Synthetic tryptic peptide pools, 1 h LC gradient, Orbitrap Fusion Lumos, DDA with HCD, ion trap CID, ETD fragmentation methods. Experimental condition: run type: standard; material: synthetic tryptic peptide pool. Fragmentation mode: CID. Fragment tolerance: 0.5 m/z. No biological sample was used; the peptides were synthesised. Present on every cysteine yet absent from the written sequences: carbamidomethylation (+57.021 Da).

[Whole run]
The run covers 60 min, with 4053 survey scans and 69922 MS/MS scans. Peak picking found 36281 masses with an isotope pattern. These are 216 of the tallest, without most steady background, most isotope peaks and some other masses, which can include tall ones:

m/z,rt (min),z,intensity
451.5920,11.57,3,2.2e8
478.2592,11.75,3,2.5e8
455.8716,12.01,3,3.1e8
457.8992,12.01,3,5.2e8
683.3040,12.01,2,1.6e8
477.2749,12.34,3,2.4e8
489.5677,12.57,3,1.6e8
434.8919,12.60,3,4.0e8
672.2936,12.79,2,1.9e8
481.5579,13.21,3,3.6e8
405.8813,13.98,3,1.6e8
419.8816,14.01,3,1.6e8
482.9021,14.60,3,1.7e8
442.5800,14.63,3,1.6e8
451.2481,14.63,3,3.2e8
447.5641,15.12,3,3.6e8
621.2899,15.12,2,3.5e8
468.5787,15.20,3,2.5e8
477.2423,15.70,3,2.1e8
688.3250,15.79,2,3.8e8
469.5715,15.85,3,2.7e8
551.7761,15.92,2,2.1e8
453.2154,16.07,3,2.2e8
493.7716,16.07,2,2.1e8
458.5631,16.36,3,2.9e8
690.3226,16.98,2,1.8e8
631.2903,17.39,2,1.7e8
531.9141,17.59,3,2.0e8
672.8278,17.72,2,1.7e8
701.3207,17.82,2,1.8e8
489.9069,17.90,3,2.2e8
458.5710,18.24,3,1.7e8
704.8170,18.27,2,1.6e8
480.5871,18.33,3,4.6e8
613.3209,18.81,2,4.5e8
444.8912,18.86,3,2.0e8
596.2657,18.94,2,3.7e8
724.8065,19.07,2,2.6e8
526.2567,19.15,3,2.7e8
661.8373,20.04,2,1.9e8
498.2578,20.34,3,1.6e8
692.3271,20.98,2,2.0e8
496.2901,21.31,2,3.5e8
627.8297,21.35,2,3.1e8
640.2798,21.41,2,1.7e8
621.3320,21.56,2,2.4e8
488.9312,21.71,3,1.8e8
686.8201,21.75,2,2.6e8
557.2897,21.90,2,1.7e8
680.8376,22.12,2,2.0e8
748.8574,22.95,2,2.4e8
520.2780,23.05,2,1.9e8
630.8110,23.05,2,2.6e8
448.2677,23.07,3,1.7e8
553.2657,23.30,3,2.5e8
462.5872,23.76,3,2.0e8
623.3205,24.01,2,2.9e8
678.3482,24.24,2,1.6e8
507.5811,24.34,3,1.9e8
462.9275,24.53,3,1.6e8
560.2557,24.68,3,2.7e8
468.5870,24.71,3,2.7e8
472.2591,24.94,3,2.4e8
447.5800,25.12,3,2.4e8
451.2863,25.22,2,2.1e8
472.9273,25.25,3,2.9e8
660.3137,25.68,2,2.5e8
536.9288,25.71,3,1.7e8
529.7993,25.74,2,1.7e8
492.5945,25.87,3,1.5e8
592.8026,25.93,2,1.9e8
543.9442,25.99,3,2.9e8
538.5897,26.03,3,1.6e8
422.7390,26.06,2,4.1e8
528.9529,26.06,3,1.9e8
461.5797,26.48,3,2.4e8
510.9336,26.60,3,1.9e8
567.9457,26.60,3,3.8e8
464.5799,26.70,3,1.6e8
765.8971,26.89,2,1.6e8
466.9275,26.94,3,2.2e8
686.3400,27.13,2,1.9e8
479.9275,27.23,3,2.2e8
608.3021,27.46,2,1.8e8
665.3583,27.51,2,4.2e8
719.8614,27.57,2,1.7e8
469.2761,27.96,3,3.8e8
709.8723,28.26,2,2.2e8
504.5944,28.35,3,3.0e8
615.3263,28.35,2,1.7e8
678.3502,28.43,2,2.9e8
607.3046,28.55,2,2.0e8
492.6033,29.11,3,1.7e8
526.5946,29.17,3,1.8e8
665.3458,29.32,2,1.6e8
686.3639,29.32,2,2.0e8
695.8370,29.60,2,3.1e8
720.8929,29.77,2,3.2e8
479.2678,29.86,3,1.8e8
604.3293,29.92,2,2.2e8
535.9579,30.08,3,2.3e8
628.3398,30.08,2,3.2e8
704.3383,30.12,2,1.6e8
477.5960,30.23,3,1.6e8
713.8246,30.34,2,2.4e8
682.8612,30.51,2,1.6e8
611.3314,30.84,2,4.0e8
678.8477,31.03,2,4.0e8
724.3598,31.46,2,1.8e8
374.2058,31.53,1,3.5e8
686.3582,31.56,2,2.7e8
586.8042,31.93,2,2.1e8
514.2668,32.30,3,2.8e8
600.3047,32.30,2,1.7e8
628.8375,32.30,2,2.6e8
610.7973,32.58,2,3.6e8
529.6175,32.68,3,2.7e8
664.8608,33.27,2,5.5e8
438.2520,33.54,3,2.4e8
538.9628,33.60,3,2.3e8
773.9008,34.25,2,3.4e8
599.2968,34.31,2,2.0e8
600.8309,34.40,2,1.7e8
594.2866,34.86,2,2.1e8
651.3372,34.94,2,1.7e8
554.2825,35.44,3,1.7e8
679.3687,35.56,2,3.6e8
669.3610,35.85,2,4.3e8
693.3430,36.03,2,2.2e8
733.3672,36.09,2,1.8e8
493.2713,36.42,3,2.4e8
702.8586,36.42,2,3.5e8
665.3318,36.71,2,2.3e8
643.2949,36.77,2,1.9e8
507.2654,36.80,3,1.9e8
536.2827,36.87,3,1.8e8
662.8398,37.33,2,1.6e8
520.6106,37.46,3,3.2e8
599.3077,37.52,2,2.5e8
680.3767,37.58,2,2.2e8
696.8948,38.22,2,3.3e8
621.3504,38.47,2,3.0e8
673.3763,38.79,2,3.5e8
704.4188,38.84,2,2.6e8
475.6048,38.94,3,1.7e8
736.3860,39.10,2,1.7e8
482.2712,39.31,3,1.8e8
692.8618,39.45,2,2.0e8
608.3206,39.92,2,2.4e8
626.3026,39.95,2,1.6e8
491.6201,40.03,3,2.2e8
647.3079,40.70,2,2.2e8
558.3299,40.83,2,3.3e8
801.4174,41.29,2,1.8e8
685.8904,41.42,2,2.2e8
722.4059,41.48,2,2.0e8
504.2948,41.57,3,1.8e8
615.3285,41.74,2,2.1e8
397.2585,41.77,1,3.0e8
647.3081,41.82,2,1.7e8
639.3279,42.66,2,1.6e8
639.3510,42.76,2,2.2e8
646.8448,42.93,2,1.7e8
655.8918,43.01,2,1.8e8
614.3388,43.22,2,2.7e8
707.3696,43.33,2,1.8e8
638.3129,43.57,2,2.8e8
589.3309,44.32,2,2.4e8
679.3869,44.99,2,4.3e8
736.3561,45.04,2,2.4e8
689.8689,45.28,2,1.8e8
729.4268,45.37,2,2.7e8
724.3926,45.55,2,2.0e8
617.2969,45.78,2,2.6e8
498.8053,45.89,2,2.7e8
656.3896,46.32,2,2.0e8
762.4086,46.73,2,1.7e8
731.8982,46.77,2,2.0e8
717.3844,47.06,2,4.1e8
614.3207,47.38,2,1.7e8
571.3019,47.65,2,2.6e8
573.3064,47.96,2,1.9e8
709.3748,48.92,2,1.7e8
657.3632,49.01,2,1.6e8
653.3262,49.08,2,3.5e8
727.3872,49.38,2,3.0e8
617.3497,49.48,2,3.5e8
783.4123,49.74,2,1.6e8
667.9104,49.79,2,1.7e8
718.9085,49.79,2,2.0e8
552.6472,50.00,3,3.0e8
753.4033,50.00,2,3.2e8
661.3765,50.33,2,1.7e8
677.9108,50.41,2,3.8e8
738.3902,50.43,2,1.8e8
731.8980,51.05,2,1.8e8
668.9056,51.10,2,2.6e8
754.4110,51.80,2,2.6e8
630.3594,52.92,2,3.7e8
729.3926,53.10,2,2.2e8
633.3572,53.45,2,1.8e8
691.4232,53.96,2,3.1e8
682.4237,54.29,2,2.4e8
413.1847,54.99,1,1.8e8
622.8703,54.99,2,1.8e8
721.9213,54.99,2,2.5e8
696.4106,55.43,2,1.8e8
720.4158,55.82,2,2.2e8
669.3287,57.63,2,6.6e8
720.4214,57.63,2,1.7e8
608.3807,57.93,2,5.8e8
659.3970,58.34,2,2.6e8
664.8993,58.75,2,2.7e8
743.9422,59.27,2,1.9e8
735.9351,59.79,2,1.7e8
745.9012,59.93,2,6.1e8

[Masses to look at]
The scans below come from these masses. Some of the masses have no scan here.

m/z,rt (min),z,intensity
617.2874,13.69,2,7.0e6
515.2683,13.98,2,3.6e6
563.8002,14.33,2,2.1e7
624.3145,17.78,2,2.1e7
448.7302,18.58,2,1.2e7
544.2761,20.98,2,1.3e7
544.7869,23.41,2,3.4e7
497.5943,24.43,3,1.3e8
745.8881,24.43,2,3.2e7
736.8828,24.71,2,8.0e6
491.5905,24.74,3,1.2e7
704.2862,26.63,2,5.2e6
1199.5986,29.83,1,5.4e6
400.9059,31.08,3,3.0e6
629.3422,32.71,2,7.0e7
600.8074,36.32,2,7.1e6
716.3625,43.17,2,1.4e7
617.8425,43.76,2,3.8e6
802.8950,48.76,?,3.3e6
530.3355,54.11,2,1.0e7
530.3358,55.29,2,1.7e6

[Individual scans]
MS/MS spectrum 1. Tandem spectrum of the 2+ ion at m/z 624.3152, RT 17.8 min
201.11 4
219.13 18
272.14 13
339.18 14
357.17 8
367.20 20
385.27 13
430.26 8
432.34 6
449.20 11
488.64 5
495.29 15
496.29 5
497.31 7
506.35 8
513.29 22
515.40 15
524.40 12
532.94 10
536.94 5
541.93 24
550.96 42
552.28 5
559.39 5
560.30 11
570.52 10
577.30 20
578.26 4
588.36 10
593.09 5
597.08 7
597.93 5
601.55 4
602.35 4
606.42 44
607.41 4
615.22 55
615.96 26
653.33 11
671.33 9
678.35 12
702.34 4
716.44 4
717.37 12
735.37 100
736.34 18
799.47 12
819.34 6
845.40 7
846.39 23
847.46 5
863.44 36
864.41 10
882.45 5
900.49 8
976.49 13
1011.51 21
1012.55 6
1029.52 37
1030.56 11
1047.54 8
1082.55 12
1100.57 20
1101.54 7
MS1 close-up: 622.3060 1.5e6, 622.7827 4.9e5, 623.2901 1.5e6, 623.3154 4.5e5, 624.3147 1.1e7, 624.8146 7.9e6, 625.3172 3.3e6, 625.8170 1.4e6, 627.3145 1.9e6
ID: EAALQGTKTEAE
Match probability: 0.99
Other contenders: none in contention
Peaks accounted for:
219.13  y2
272.14  b3
357.17  a4
367.20  b4-H2O
385.27  b4
432.34  y8++
449.20  y4
495.29  b5-H2O
513.29  b5
515.40  b10++ or y10-H2O++
524.40  y10++
550.96  b11++ or y11-H2O++
552.28  b6-H2O
559.39  y5-H2O
577.30  y5
578.26  y5 13C
615.22  p-H2O++
653.33  b7-H2O
671.33  b7
678.35  y6
717.37  y7-H2O
735.37  y7
736.34  y7 13C
799.47  b8
845.40  y8-H2O
846.39  y8-NH3
847.46  y8-NH3 13C
863.44  y8
864.41  y8 13C
882.45  b9-H2O
900.49  b9
976.49  y9
1011.51  b10-H2O
1029.52  b10
1047.54  y10
1082.55  b11-H2O
1100.57  b11

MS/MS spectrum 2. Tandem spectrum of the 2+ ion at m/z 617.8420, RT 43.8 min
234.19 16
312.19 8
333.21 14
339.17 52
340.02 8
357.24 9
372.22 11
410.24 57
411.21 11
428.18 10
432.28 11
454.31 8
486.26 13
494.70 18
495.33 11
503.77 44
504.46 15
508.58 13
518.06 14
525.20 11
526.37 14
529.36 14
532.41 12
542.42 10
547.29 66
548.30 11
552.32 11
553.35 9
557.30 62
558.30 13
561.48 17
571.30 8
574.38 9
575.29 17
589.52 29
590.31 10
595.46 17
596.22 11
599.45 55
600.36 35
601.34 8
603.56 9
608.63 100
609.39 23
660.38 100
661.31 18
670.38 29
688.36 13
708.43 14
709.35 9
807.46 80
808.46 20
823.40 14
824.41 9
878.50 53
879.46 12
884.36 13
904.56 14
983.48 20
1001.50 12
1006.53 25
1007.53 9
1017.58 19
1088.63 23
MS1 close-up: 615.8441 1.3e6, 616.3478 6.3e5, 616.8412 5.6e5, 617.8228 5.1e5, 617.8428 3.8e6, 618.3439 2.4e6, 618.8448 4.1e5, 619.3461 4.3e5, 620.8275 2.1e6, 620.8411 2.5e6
ID: QDLAFLDVVSK
Match probability: 0.99
Other contenders: none in contention
Peaks accounted for:
234.19  y2
333.21  y3
339.17  b3-H2O
357.24  b3
410.24  b4-H2O
428.18  b4
432.28  y4
547.29  y5
548.30  y5 13C
557.30  b5-H2O
575.29  b5
608.63  p-H2O++
660.38  y6
661.31  y6 13C
670.38  b6-H2O
688.36  b6
807.46  y7
808.46  y7 13C
878.50  y8
879.46  y8 13C
884.36  b8-H2O
983.48  b9-H2O
1001.50  b9
1088.63  b10 or y10-H2O

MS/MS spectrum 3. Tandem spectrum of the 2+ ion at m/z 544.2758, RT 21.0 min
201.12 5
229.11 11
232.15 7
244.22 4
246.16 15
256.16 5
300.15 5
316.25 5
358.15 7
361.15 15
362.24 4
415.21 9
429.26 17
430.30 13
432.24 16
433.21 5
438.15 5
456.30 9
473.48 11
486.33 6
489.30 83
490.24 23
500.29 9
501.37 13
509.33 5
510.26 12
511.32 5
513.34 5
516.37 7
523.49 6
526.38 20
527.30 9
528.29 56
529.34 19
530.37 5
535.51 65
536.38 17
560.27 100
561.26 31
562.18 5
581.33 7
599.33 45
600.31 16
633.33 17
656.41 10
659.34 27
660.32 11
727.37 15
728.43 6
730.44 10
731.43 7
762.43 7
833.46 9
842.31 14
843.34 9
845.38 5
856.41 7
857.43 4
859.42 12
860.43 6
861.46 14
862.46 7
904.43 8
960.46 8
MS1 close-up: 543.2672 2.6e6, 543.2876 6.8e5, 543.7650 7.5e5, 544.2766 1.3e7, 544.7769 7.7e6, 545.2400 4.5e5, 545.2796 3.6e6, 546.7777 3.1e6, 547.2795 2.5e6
ID: LDEAVAGAEGR
Match probability: 0.99
Other contenders: none in contention
Peaks accounted for:
201.12  a2
229.11  b2
232.15  y2
358.15  b3
361.15  y3
362.24  y3 13C
415.21  y4-NH3
429.26  b4
432.24  y4
433.21  y4 13C
489.30  y5
490.24  y5 13C
500.29  a5
510.26  b5-H2O
511.32  b5-H2O 13C
528.29  b5
529.34  b5 13C
535.51  p-H2O++
560.27  y6
561.26  y6 13C
581.33  b6-H2O
599.33  b6
600.31  b6 13C
656.41  b7
659.34  y7
660.32  y7 13C
727.37  b8
728.43  b8 13C
730.44  y8
856.41  b9
857.43  b9 13C
859.42  y9
860.43  y9 13C

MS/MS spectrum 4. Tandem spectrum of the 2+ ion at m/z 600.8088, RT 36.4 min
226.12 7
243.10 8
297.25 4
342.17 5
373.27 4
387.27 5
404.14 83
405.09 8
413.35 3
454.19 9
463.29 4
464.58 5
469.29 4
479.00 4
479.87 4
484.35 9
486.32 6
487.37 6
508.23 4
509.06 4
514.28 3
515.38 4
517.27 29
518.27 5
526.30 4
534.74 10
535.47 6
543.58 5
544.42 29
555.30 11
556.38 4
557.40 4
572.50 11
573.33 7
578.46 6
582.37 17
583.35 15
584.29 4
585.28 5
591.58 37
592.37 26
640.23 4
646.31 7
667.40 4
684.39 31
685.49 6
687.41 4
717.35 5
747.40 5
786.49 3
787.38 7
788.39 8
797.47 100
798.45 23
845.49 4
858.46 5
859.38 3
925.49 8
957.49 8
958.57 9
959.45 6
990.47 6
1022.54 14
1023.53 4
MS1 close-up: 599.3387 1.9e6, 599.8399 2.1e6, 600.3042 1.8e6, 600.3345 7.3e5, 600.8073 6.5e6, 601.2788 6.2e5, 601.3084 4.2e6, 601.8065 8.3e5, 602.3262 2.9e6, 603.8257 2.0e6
ID: DRVLAELPQC
Match probability: 0.99
Other contenders: none in contention
Peaks accounted for:
404.14  y3
405.09  y3 13C
484.35  b4
517.27  y4
518.27  y4 13C
555.30  b5
556.38  b5 13C
591.58  p-H2O++
646.31  y5
667.40  b6-NH3
684.39  b6
685.49  b6 13C
717.35  y6
797.47  b7
798.45  b7 13C
1022.54  b9
1023.53  b9 13C

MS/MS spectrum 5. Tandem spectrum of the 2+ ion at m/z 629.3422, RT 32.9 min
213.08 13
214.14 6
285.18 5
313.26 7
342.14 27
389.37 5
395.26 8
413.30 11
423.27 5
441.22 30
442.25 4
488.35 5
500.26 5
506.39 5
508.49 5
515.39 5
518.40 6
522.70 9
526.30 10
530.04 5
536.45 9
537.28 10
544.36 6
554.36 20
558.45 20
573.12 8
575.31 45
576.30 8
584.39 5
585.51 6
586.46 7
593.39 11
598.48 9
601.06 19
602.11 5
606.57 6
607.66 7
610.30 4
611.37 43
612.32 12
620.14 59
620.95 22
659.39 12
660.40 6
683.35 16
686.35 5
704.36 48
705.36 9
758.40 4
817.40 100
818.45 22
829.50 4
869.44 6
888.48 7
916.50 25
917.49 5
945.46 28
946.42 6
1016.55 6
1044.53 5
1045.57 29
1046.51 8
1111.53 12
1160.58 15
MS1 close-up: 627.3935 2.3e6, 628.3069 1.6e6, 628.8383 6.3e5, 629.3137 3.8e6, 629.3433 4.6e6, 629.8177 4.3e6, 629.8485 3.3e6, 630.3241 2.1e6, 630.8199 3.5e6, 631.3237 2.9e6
ID: AAVQADDVEVLK
Match probability: 0.95
Other contenders: none in contention
Peaks accounted for:
342.14  a4 or y3-NH3
413.30  a5
423.27  b5-H2O
441.22  b5
442.25  b5 13C
488.35  y4
558.45  y10++
620.14  p-H2O++
817.40  y7
818.45  y7 13C
888.48  y8
1016.55  y9
1111.53  b11

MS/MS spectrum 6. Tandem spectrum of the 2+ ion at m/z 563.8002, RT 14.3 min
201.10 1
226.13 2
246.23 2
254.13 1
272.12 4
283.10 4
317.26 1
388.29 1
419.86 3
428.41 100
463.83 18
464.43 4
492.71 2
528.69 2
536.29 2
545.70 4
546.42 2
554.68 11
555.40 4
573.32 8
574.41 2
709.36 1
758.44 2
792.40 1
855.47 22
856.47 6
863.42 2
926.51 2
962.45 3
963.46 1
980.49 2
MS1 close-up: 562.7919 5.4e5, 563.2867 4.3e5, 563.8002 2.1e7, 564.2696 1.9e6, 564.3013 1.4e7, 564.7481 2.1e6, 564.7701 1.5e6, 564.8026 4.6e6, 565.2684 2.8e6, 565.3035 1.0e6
ID: EAAPGQGQAAVK
Match probability: 0.99
Other contenders: none in contention
Peaks accounted for:
201.10  b2
246.23  y2
254.13  b3-H2O
272.12  b3
317.26  y3
388.29  y4
428.41  y9++
463.83  y10++
536.29  b6-H2O
554.68  p-H2O++
573.32  y6
574.41  y6 13C
792.40  b9-H2O
855.47  y9
856.47  y9 13C
863.42  b10-H2O
962.45  b11-H2O

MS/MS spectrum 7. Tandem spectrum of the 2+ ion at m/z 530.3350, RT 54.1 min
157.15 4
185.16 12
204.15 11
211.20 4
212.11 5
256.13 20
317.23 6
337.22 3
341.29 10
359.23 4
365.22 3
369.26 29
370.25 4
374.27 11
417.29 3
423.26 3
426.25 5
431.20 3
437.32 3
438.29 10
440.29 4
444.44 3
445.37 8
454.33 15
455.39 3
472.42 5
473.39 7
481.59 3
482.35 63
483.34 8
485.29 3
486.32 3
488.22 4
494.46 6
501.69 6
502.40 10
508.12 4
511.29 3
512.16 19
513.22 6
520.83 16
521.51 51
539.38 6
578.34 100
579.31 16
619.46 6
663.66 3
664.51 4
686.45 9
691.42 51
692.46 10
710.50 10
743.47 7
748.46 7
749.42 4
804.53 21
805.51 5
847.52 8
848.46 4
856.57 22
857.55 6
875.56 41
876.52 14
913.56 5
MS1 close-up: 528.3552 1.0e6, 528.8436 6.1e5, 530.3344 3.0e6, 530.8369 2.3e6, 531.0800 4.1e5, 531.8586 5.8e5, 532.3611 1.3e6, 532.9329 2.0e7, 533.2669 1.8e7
ID: PTVKLFIGGK
Match probability: 0.75
Other contenders: RVLTSVSLGK [0.05]
Peaks accounted for, taking the likeliest candidate:
204.15  y2
374.27  y4
426.25  b4
521.51  p-H2O++
539.38  b5
686.45  b6
856.57  b8
857.55  b8 13C
913.56  b9

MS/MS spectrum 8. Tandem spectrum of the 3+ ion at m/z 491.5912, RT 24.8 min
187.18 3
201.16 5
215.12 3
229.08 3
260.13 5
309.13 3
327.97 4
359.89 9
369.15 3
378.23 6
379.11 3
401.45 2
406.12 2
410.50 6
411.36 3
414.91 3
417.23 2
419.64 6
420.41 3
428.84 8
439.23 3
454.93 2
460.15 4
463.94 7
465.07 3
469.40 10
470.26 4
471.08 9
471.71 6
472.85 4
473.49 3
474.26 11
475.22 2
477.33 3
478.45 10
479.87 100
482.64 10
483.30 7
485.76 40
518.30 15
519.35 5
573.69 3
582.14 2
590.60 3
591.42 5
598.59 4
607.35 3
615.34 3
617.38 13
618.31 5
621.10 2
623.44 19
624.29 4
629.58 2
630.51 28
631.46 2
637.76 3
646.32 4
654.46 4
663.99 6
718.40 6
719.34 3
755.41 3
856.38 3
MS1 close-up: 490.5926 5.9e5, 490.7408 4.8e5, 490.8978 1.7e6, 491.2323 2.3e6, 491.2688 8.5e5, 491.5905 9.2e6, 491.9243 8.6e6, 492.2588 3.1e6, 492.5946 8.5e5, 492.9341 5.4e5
ID: LKD[-18.0106]GEETTVEEIK
Match probability: 0.50
Other contenders: LKDGE[-18.0106]ETTVEEIK [0.20]; LKDGEE[-18.0106]TTVEEIK [0.15]; LKDGEET[-18.0106]TVEEIK [0.05]
Peaks accounted for, taking the likeliest candidate:
260.13  y2
359.89  y6++
428.84  b8++
469.40  b9-H2O++
478.45  b9++
485.76  p-H2O+++
518.30  y4
519.35  y4 13C
617.38  y5
618.31  y5 13C
654.46  b6
718.40  y6
719.34  y6 13C
755.41  b7
856.38  b8

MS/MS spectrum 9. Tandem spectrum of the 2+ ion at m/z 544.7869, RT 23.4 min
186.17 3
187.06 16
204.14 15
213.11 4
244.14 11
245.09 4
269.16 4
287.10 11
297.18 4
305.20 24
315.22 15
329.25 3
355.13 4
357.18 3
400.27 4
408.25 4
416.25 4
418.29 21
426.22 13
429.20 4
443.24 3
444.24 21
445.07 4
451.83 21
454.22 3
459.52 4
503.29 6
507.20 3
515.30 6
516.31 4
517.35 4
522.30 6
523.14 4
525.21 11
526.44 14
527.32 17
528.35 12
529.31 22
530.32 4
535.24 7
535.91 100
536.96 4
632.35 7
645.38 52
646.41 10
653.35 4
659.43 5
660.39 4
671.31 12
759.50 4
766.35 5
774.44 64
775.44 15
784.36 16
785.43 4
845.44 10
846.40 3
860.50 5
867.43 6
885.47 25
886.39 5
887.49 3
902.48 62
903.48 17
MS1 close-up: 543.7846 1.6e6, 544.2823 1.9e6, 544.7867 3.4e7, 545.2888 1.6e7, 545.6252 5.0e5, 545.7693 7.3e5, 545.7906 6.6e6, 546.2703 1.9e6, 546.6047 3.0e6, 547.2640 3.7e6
ID: GEGAEVQLTGK
Match probability: 0.99
Other contenders: none in contention
Peaks accounted for:
186.17  y2-H2O
187.06  b2
204.14  y2
244.14  b3
287.10  a4
297.18  b4-H2O
305.20  y3
315.22  b4
400.27  y4-H2O
418.29  y4
426.22  b5-H2O
444.24  b5
445.07  b5 13C
451.83  y9++
515.30  a6
525.21  b6-H2O
529.31  y5-NH3
530.32  y5-NH3 13C
535.91  p-H2O++
645.38  y6
646.41  y6 13C
653.35  b7-H2O
671.31  b7
766.35  b8-H2O
774.44  y7
775.44  y7 13C
784.36  b8
785.43  b8 13C
845.44  y8
846.40  y8 13C
867.43  b9-H2O
885.47  b9
886.39  b9 13C
902.48  y9
903.48  y9 13C

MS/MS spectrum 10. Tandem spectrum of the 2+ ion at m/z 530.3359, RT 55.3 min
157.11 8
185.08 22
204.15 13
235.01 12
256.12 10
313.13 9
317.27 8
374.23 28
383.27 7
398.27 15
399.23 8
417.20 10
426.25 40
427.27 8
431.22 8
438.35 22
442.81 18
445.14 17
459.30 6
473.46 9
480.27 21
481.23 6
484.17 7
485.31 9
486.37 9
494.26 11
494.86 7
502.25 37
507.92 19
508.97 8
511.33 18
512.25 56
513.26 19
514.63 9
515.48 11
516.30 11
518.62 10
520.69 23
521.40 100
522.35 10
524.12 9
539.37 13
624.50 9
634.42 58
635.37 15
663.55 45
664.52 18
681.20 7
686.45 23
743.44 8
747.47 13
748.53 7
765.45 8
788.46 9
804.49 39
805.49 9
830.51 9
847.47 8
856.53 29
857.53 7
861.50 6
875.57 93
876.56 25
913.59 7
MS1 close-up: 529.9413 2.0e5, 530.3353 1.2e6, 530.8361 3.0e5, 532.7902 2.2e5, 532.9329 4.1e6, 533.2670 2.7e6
ID: PTVKLFIGGK
Match probability: 0.98
Other contenders: none in contention
Peaks accounted for:
204.15  y2
374.23  y4
398.27  a4
426.25  b4
427.27  b4 13C
431.22  y8++
511.33  a5
539.37  b5
634.42  y6
635.37  y6 13C
686.45  b6
856.53  b8
857.53  b8 13C
861.50  y8
913.59  b9

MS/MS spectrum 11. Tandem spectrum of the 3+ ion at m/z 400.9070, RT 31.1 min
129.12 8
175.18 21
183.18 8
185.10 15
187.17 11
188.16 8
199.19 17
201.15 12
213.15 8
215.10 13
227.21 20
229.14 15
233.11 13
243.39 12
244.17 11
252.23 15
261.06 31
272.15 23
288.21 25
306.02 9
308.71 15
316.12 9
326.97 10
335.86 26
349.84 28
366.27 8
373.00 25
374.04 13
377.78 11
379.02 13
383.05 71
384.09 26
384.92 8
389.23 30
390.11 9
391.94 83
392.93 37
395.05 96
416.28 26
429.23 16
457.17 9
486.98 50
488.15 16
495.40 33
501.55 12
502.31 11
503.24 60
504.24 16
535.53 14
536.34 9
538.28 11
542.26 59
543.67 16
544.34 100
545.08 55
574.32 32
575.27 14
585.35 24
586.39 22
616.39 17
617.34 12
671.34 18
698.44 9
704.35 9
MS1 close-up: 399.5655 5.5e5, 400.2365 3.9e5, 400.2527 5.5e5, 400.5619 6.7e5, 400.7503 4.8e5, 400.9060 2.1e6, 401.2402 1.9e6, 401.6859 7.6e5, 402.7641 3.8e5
ID: DLKVELSQLR
Match probability: 0.99
Other contenders: none in contention
Peaks accounted for:
175.18  y1
201.15  a2
229.14  b2
288.21  y2
308.71  y5++
349.84  b6++
395.05  p-H2O+++
416.28  y3
486.98  y8++
503.24  y4
504.24  y4 13C
585.35  b5
616.39  y5
698.44  b6

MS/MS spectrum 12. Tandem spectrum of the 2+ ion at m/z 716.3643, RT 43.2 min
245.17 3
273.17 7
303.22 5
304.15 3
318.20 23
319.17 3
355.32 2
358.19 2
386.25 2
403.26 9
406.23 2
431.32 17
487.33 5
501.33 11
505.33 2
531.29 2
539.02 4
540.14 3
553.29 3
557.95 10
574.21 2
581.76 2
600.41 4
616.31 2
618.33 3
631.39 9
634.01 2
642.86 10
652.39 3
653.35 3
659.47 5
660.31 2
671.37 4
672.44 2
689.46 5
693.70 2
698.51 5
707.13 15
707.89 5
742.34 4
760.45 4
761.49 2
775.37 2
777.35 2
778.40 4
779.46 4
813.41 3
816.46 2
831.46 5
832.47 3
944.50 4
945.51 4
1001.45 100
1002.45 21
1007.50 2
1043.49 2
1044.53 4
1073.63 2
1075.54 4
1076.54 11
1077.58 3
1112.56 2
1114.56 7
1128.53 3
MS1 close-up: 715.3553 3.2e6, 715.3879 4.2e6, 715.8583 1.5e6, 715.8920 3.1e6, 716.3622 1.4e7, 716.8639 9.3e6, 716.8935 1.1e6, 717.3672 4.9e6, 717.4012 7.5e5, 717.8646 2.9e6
ID: GLFLPEDENLRE
Match probability: 0.99
Other contenders: none in contention
Peaks accounted for:
318.20  b3
403.26  a4
431.32  b4
501.33  y8++
531.29  y4
557.95  y9++
631.39  y10++
642.86  b11++
707.13  p-H2O++
775.37  y6
1001.45  y8
1002.45  y8 13C
1114.56  y9
1128.53  b10

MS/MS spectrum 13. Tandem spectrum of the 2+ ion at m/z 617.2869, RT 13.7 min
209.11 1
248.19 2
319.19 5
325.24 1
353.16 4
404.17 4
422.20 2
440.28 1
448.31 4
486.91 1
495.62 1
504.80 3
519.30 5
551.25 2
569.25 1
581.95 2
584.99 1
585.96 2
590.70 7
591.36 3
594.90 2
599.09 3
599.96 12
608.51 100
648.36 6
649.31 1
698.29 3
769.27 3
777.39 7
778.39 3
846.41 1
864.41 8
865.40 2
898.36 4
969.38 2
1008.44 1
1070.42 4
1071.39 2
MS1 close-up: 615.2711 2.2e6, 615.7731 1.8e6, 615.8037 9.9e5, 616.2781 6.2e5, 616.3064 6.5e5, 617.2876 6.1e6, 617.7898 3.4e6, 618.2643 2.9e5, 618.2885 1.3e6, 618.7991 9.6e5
ID: QPGSSEEAEATK
Match probability: 0.99
Other contenders: none in contention
Peaks accounted for:
209.11  b2-NH3
248.19  y2
319.19  y3
353.16  b4-NH3
448.31  y4
504.80  y10++
519.30  y5
569.25  b6-NH3
608.51  p-H2O++
648.36  y6
649.31  y6 13C
698.29  b7-NH3
769.27  b8-NH3
777.39  y7
778.39  y7 13C
846.41  y8-H2O
864.41  y8
865.40  y8 13C
898.36  b9-NH3
969.38  b10-NH3
1070.42  b11-NH3
1071.39  b11-NH3 13C

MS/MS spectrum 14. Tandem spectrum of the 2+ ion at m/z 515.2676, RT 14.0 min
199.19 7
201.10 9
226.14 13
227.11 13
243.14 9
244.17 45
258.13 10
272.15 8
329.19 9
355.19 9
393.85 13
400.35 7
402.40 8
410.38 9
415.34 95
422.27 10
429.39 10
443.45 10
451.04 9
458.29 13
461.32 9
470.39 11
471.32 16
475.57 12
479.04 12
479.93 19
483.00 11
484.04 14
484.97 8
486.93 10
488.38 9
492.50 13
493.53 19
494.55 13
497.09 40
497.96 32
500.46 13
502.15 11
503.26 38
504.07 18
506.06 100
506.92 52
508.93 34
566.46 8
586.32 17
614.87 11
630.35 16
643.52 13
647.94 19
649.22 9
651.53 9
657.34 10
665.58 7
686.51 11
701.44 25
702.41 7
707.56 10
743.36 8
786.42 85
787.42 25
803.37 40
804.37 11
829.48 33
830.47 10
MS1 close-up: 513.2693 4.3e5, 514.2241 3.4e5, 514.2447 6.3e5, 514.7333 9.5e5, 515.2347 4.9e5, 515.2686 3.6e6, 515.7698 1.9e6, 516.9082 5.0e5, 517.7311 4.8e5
ID: AEGAAKEEPK
Match probability: 0.99
Other contenders: none in contention
Peaks accounted for:
201.10  b2
244.17  y2
258.13  b3
329.19  b4
355.19  y3-H2O
400.35  b5
415.34  y8++
479.93  y9++
502.15  y4
506.06  p-H2O++
630.35  y5
657.34  b7
701.44  y6
702.41  y6 13C
786.42  b8
787.42  b8 13C
829.48  y8
830.47  y8 13C

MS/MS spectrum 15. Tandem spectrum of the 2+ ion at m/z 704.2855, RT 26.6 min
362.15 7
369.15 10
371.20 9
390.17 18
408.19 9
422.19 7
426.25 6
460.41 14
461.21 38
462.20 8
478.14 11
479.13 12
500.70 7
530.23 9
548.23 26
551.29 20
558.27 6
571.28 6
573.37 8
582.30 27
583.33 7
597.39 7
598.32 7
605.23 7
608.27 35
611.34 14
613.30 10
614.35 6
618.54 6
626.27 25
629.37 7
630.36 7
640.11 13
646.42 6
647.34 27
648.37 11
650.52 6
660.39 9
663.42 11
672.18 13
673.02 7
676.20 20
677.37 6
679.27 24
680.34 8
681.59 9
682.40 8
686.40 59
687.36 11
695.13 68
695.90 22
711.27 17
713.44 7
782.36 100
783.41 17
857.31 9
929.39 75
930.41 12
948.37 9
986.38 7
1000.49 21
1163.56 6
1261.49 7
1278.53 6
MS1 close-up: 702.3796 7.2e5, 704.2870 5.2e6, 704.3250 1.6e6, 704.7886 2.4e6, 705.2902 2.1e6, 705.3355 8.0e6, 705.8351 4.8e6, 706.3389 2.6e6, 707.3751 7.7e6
ID: Q[+0.9840]DYAFACEQM[+15.9949]K
Match probability: 0.99
Other contenders: none in contention
Peaks accounted for:
390.17  b3-H2O
408.19  b3
422.19  y3
461.21  b4-H2O
479.13  b4
500.70  y8++
551.29  y4
573.37  y9-H2O++
582.30  y9++
608.27  b5-H2O
626.27  b5
679.27  b6-H2O
695.13  p-H2O++
711.27  y5
782.36  y6
783.41  y6 13C
857.31  b7
929.39  y7
930.41  y7 13C
986.38  b8
1000.49  y8
1163.56  y9
1278.53  y10

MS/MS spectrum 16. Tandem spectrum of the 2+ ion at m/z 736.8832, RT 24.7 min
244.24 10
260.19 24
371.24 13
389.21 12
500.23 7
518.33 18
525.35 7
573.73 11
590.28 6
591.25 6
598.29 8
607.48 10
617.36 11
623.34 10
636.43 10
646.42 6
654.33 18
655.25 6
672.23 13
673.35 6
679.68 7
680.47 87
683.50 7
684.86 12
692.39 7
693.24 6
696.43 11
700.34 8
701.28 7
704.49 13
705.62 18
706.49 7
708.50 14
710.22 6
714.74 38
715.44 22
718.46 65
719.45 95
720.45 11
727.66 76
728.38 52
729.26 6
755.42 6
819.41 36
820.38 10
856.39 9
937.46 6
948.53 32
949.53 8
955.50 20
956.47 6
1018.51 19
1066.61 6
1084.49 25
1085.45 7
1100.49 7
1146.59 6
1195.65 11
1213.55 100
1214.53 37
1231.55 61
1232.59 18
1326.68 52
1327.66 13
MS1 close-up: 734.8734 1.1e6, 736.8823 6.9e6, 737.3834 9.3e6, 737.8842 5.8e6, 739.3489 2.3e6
ID: LKD[-18.0106]GEETTVEEIK
Match probability: 0.60
Other contenders: LKDGE[-18.0106]ETTVEEIK [0.30]
Peaks accounted for, taking the likeliest candidate:
260.19  y2
371.24  y3-H2O
389.21  y3
500.23  y4-H2O
518.33  y4
525.35  b5
607.48  b11++ or y11-H2O++
617.36  y5
654.33  b6
655.25  b6 13C
680.47  y12++
700.34  y6-H2O
718.46  y6
727.66  p-H2O++
755.42  b7
819.41  y7
820.38  y7 13C
856.39  b8
937.46  b9-H2O
948.53  y8
949.53  y8 13C
955.50  b9
956.47  b9 13C
1066.61  b10-H2O
1084.49  b10
1085.45  b10 13C
1195.65  b11-H2O
1213.55  b11
1214.53  b11 13C
1231.55  y11
1232.59  y11 13C
1326.68  b12
1327.66  b12 13C

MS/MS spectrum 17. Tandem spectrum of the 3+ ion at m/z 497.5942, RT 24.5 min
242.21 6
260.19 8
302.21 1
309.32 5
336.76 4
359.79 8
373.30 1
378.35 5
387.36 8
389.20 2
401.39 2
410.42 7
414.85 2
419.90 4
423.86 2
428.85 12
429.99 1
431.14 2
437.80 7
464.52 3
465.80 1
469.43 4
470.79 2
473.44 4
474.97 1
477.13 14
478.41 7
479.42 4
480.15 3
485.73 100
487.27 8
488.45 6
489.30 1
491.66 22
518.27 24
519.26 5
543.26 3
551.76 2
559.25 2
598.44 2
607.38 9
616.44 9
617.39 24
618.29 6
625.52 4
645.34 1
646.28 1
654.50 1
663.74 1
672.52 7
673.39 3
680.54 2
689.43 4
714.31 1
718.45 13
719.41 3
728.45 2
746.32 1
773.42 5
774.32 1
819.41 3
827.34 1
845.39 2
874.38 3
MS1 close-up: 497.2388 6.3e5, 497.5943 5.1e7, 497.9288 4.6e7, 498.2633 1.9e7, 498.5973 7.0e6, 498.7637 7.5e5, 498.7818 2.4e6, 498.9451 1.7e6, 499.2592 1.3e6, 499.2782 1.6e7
ID: LKDGEETTVEEIK
Match probability: 0.99
Other contenders: none in contention
Peaks accounted for:
260.19  y2
309.32  y5++
336.76  b6++
359.79  y6++
387.36  b7++
389.20  y3
410.42  y7++
428.85  b8-H2O++
437.80  b8++
487.27  b9++
491.66  p-H2O+++
518.27  y4
519.26  y4 13C
607.38  b11-H2O++
616.44  b11++ or y11-H2O++
617.39  y5
618.29  y5 13C
625.52  y11++
689.43  y12++
718.45  y6
719.41  y6 13C
773.42  b7
774.32  b7 13C
819.41  y7
874.38  b8

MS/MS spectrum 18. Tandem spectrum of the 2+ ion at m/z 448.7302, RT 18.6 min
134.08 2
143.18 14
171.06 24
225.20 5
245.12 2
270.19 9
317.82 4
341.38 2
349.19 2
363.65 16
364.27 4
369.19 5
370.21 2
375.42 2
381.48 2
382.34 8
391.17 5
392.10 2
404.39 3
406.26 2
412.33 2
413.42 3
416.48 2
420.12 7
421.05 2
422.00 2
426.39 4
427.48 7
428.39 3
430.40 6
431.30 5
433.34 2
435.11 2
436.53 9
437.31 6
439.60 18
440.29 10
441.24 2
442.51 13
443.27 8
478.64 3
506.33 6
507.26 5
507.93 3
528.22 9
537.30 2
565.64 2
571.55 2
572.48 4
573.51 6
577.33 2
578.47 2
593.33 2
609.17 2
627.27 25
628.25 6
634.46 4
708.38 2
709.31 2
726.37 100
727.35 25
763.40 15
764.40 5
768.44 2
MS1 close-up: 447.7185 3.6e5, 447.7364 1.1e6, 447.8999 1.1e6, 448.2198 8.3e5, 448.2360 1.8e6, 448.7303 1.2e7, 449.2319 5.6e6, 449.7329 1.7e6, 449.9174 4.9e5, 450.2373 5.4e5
ID: AVVVHAGED
Match probability: 0.99
Other contenders: none in contention
Peaks accounted for:
134.08  y1
143.18  a2
171.06  b2
270.19  b3
363.65  y7++
369.19  b4
370.21  b4 13C
382.34  b8++
391.17  y4
439.60  p-H2O++
506.33  b5
528.22  y5
577.33  b6
627.27  y6
628.25  y6 13C
634.46  b7
726.37  y7
727.35  y7 13C
763.40  b8
764.40  b8 13C

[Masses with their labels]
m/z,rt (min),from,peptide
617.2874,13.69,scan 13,QPGSSEEAEATK
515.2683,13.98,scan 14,AEGAAKEEPK
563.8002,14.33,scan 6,EAAPGQGQAAVK
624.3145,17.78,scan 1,EAALQGTKTEAE
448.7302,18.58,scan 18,AVVVHAGED
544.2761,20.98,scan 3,LDEAVAGAEGR
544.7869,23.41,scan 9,GEGAEVQLTGK
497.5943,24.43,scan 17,LKDGEETTVEEIK
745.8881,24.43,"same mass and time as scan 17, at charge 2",LKDGEETTVEEIK
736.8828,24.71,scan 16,LKD[-18.0106]GEETTVEEIK (site uncertain)
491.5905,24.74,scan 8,LKD[-18.0106]GEETTVEEIK (site uncertain)
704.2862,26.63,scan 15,Q[+0.9840]DYAFACEQM[+15.9949]K
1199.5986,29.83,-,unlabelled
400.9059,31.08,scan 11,DLKVELSQLR
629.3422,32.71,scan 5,AAVQADDVEVLK
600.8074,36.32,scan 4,DRVLAELPQC
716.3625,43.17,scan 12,GLFLPEDENLRE
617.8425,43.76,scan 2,QDLAFLDVVSK
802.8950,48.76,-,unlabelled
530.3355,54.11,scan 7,PTVKLFIGGK (uncertain)
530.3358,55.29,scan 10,PTVKLFIGGK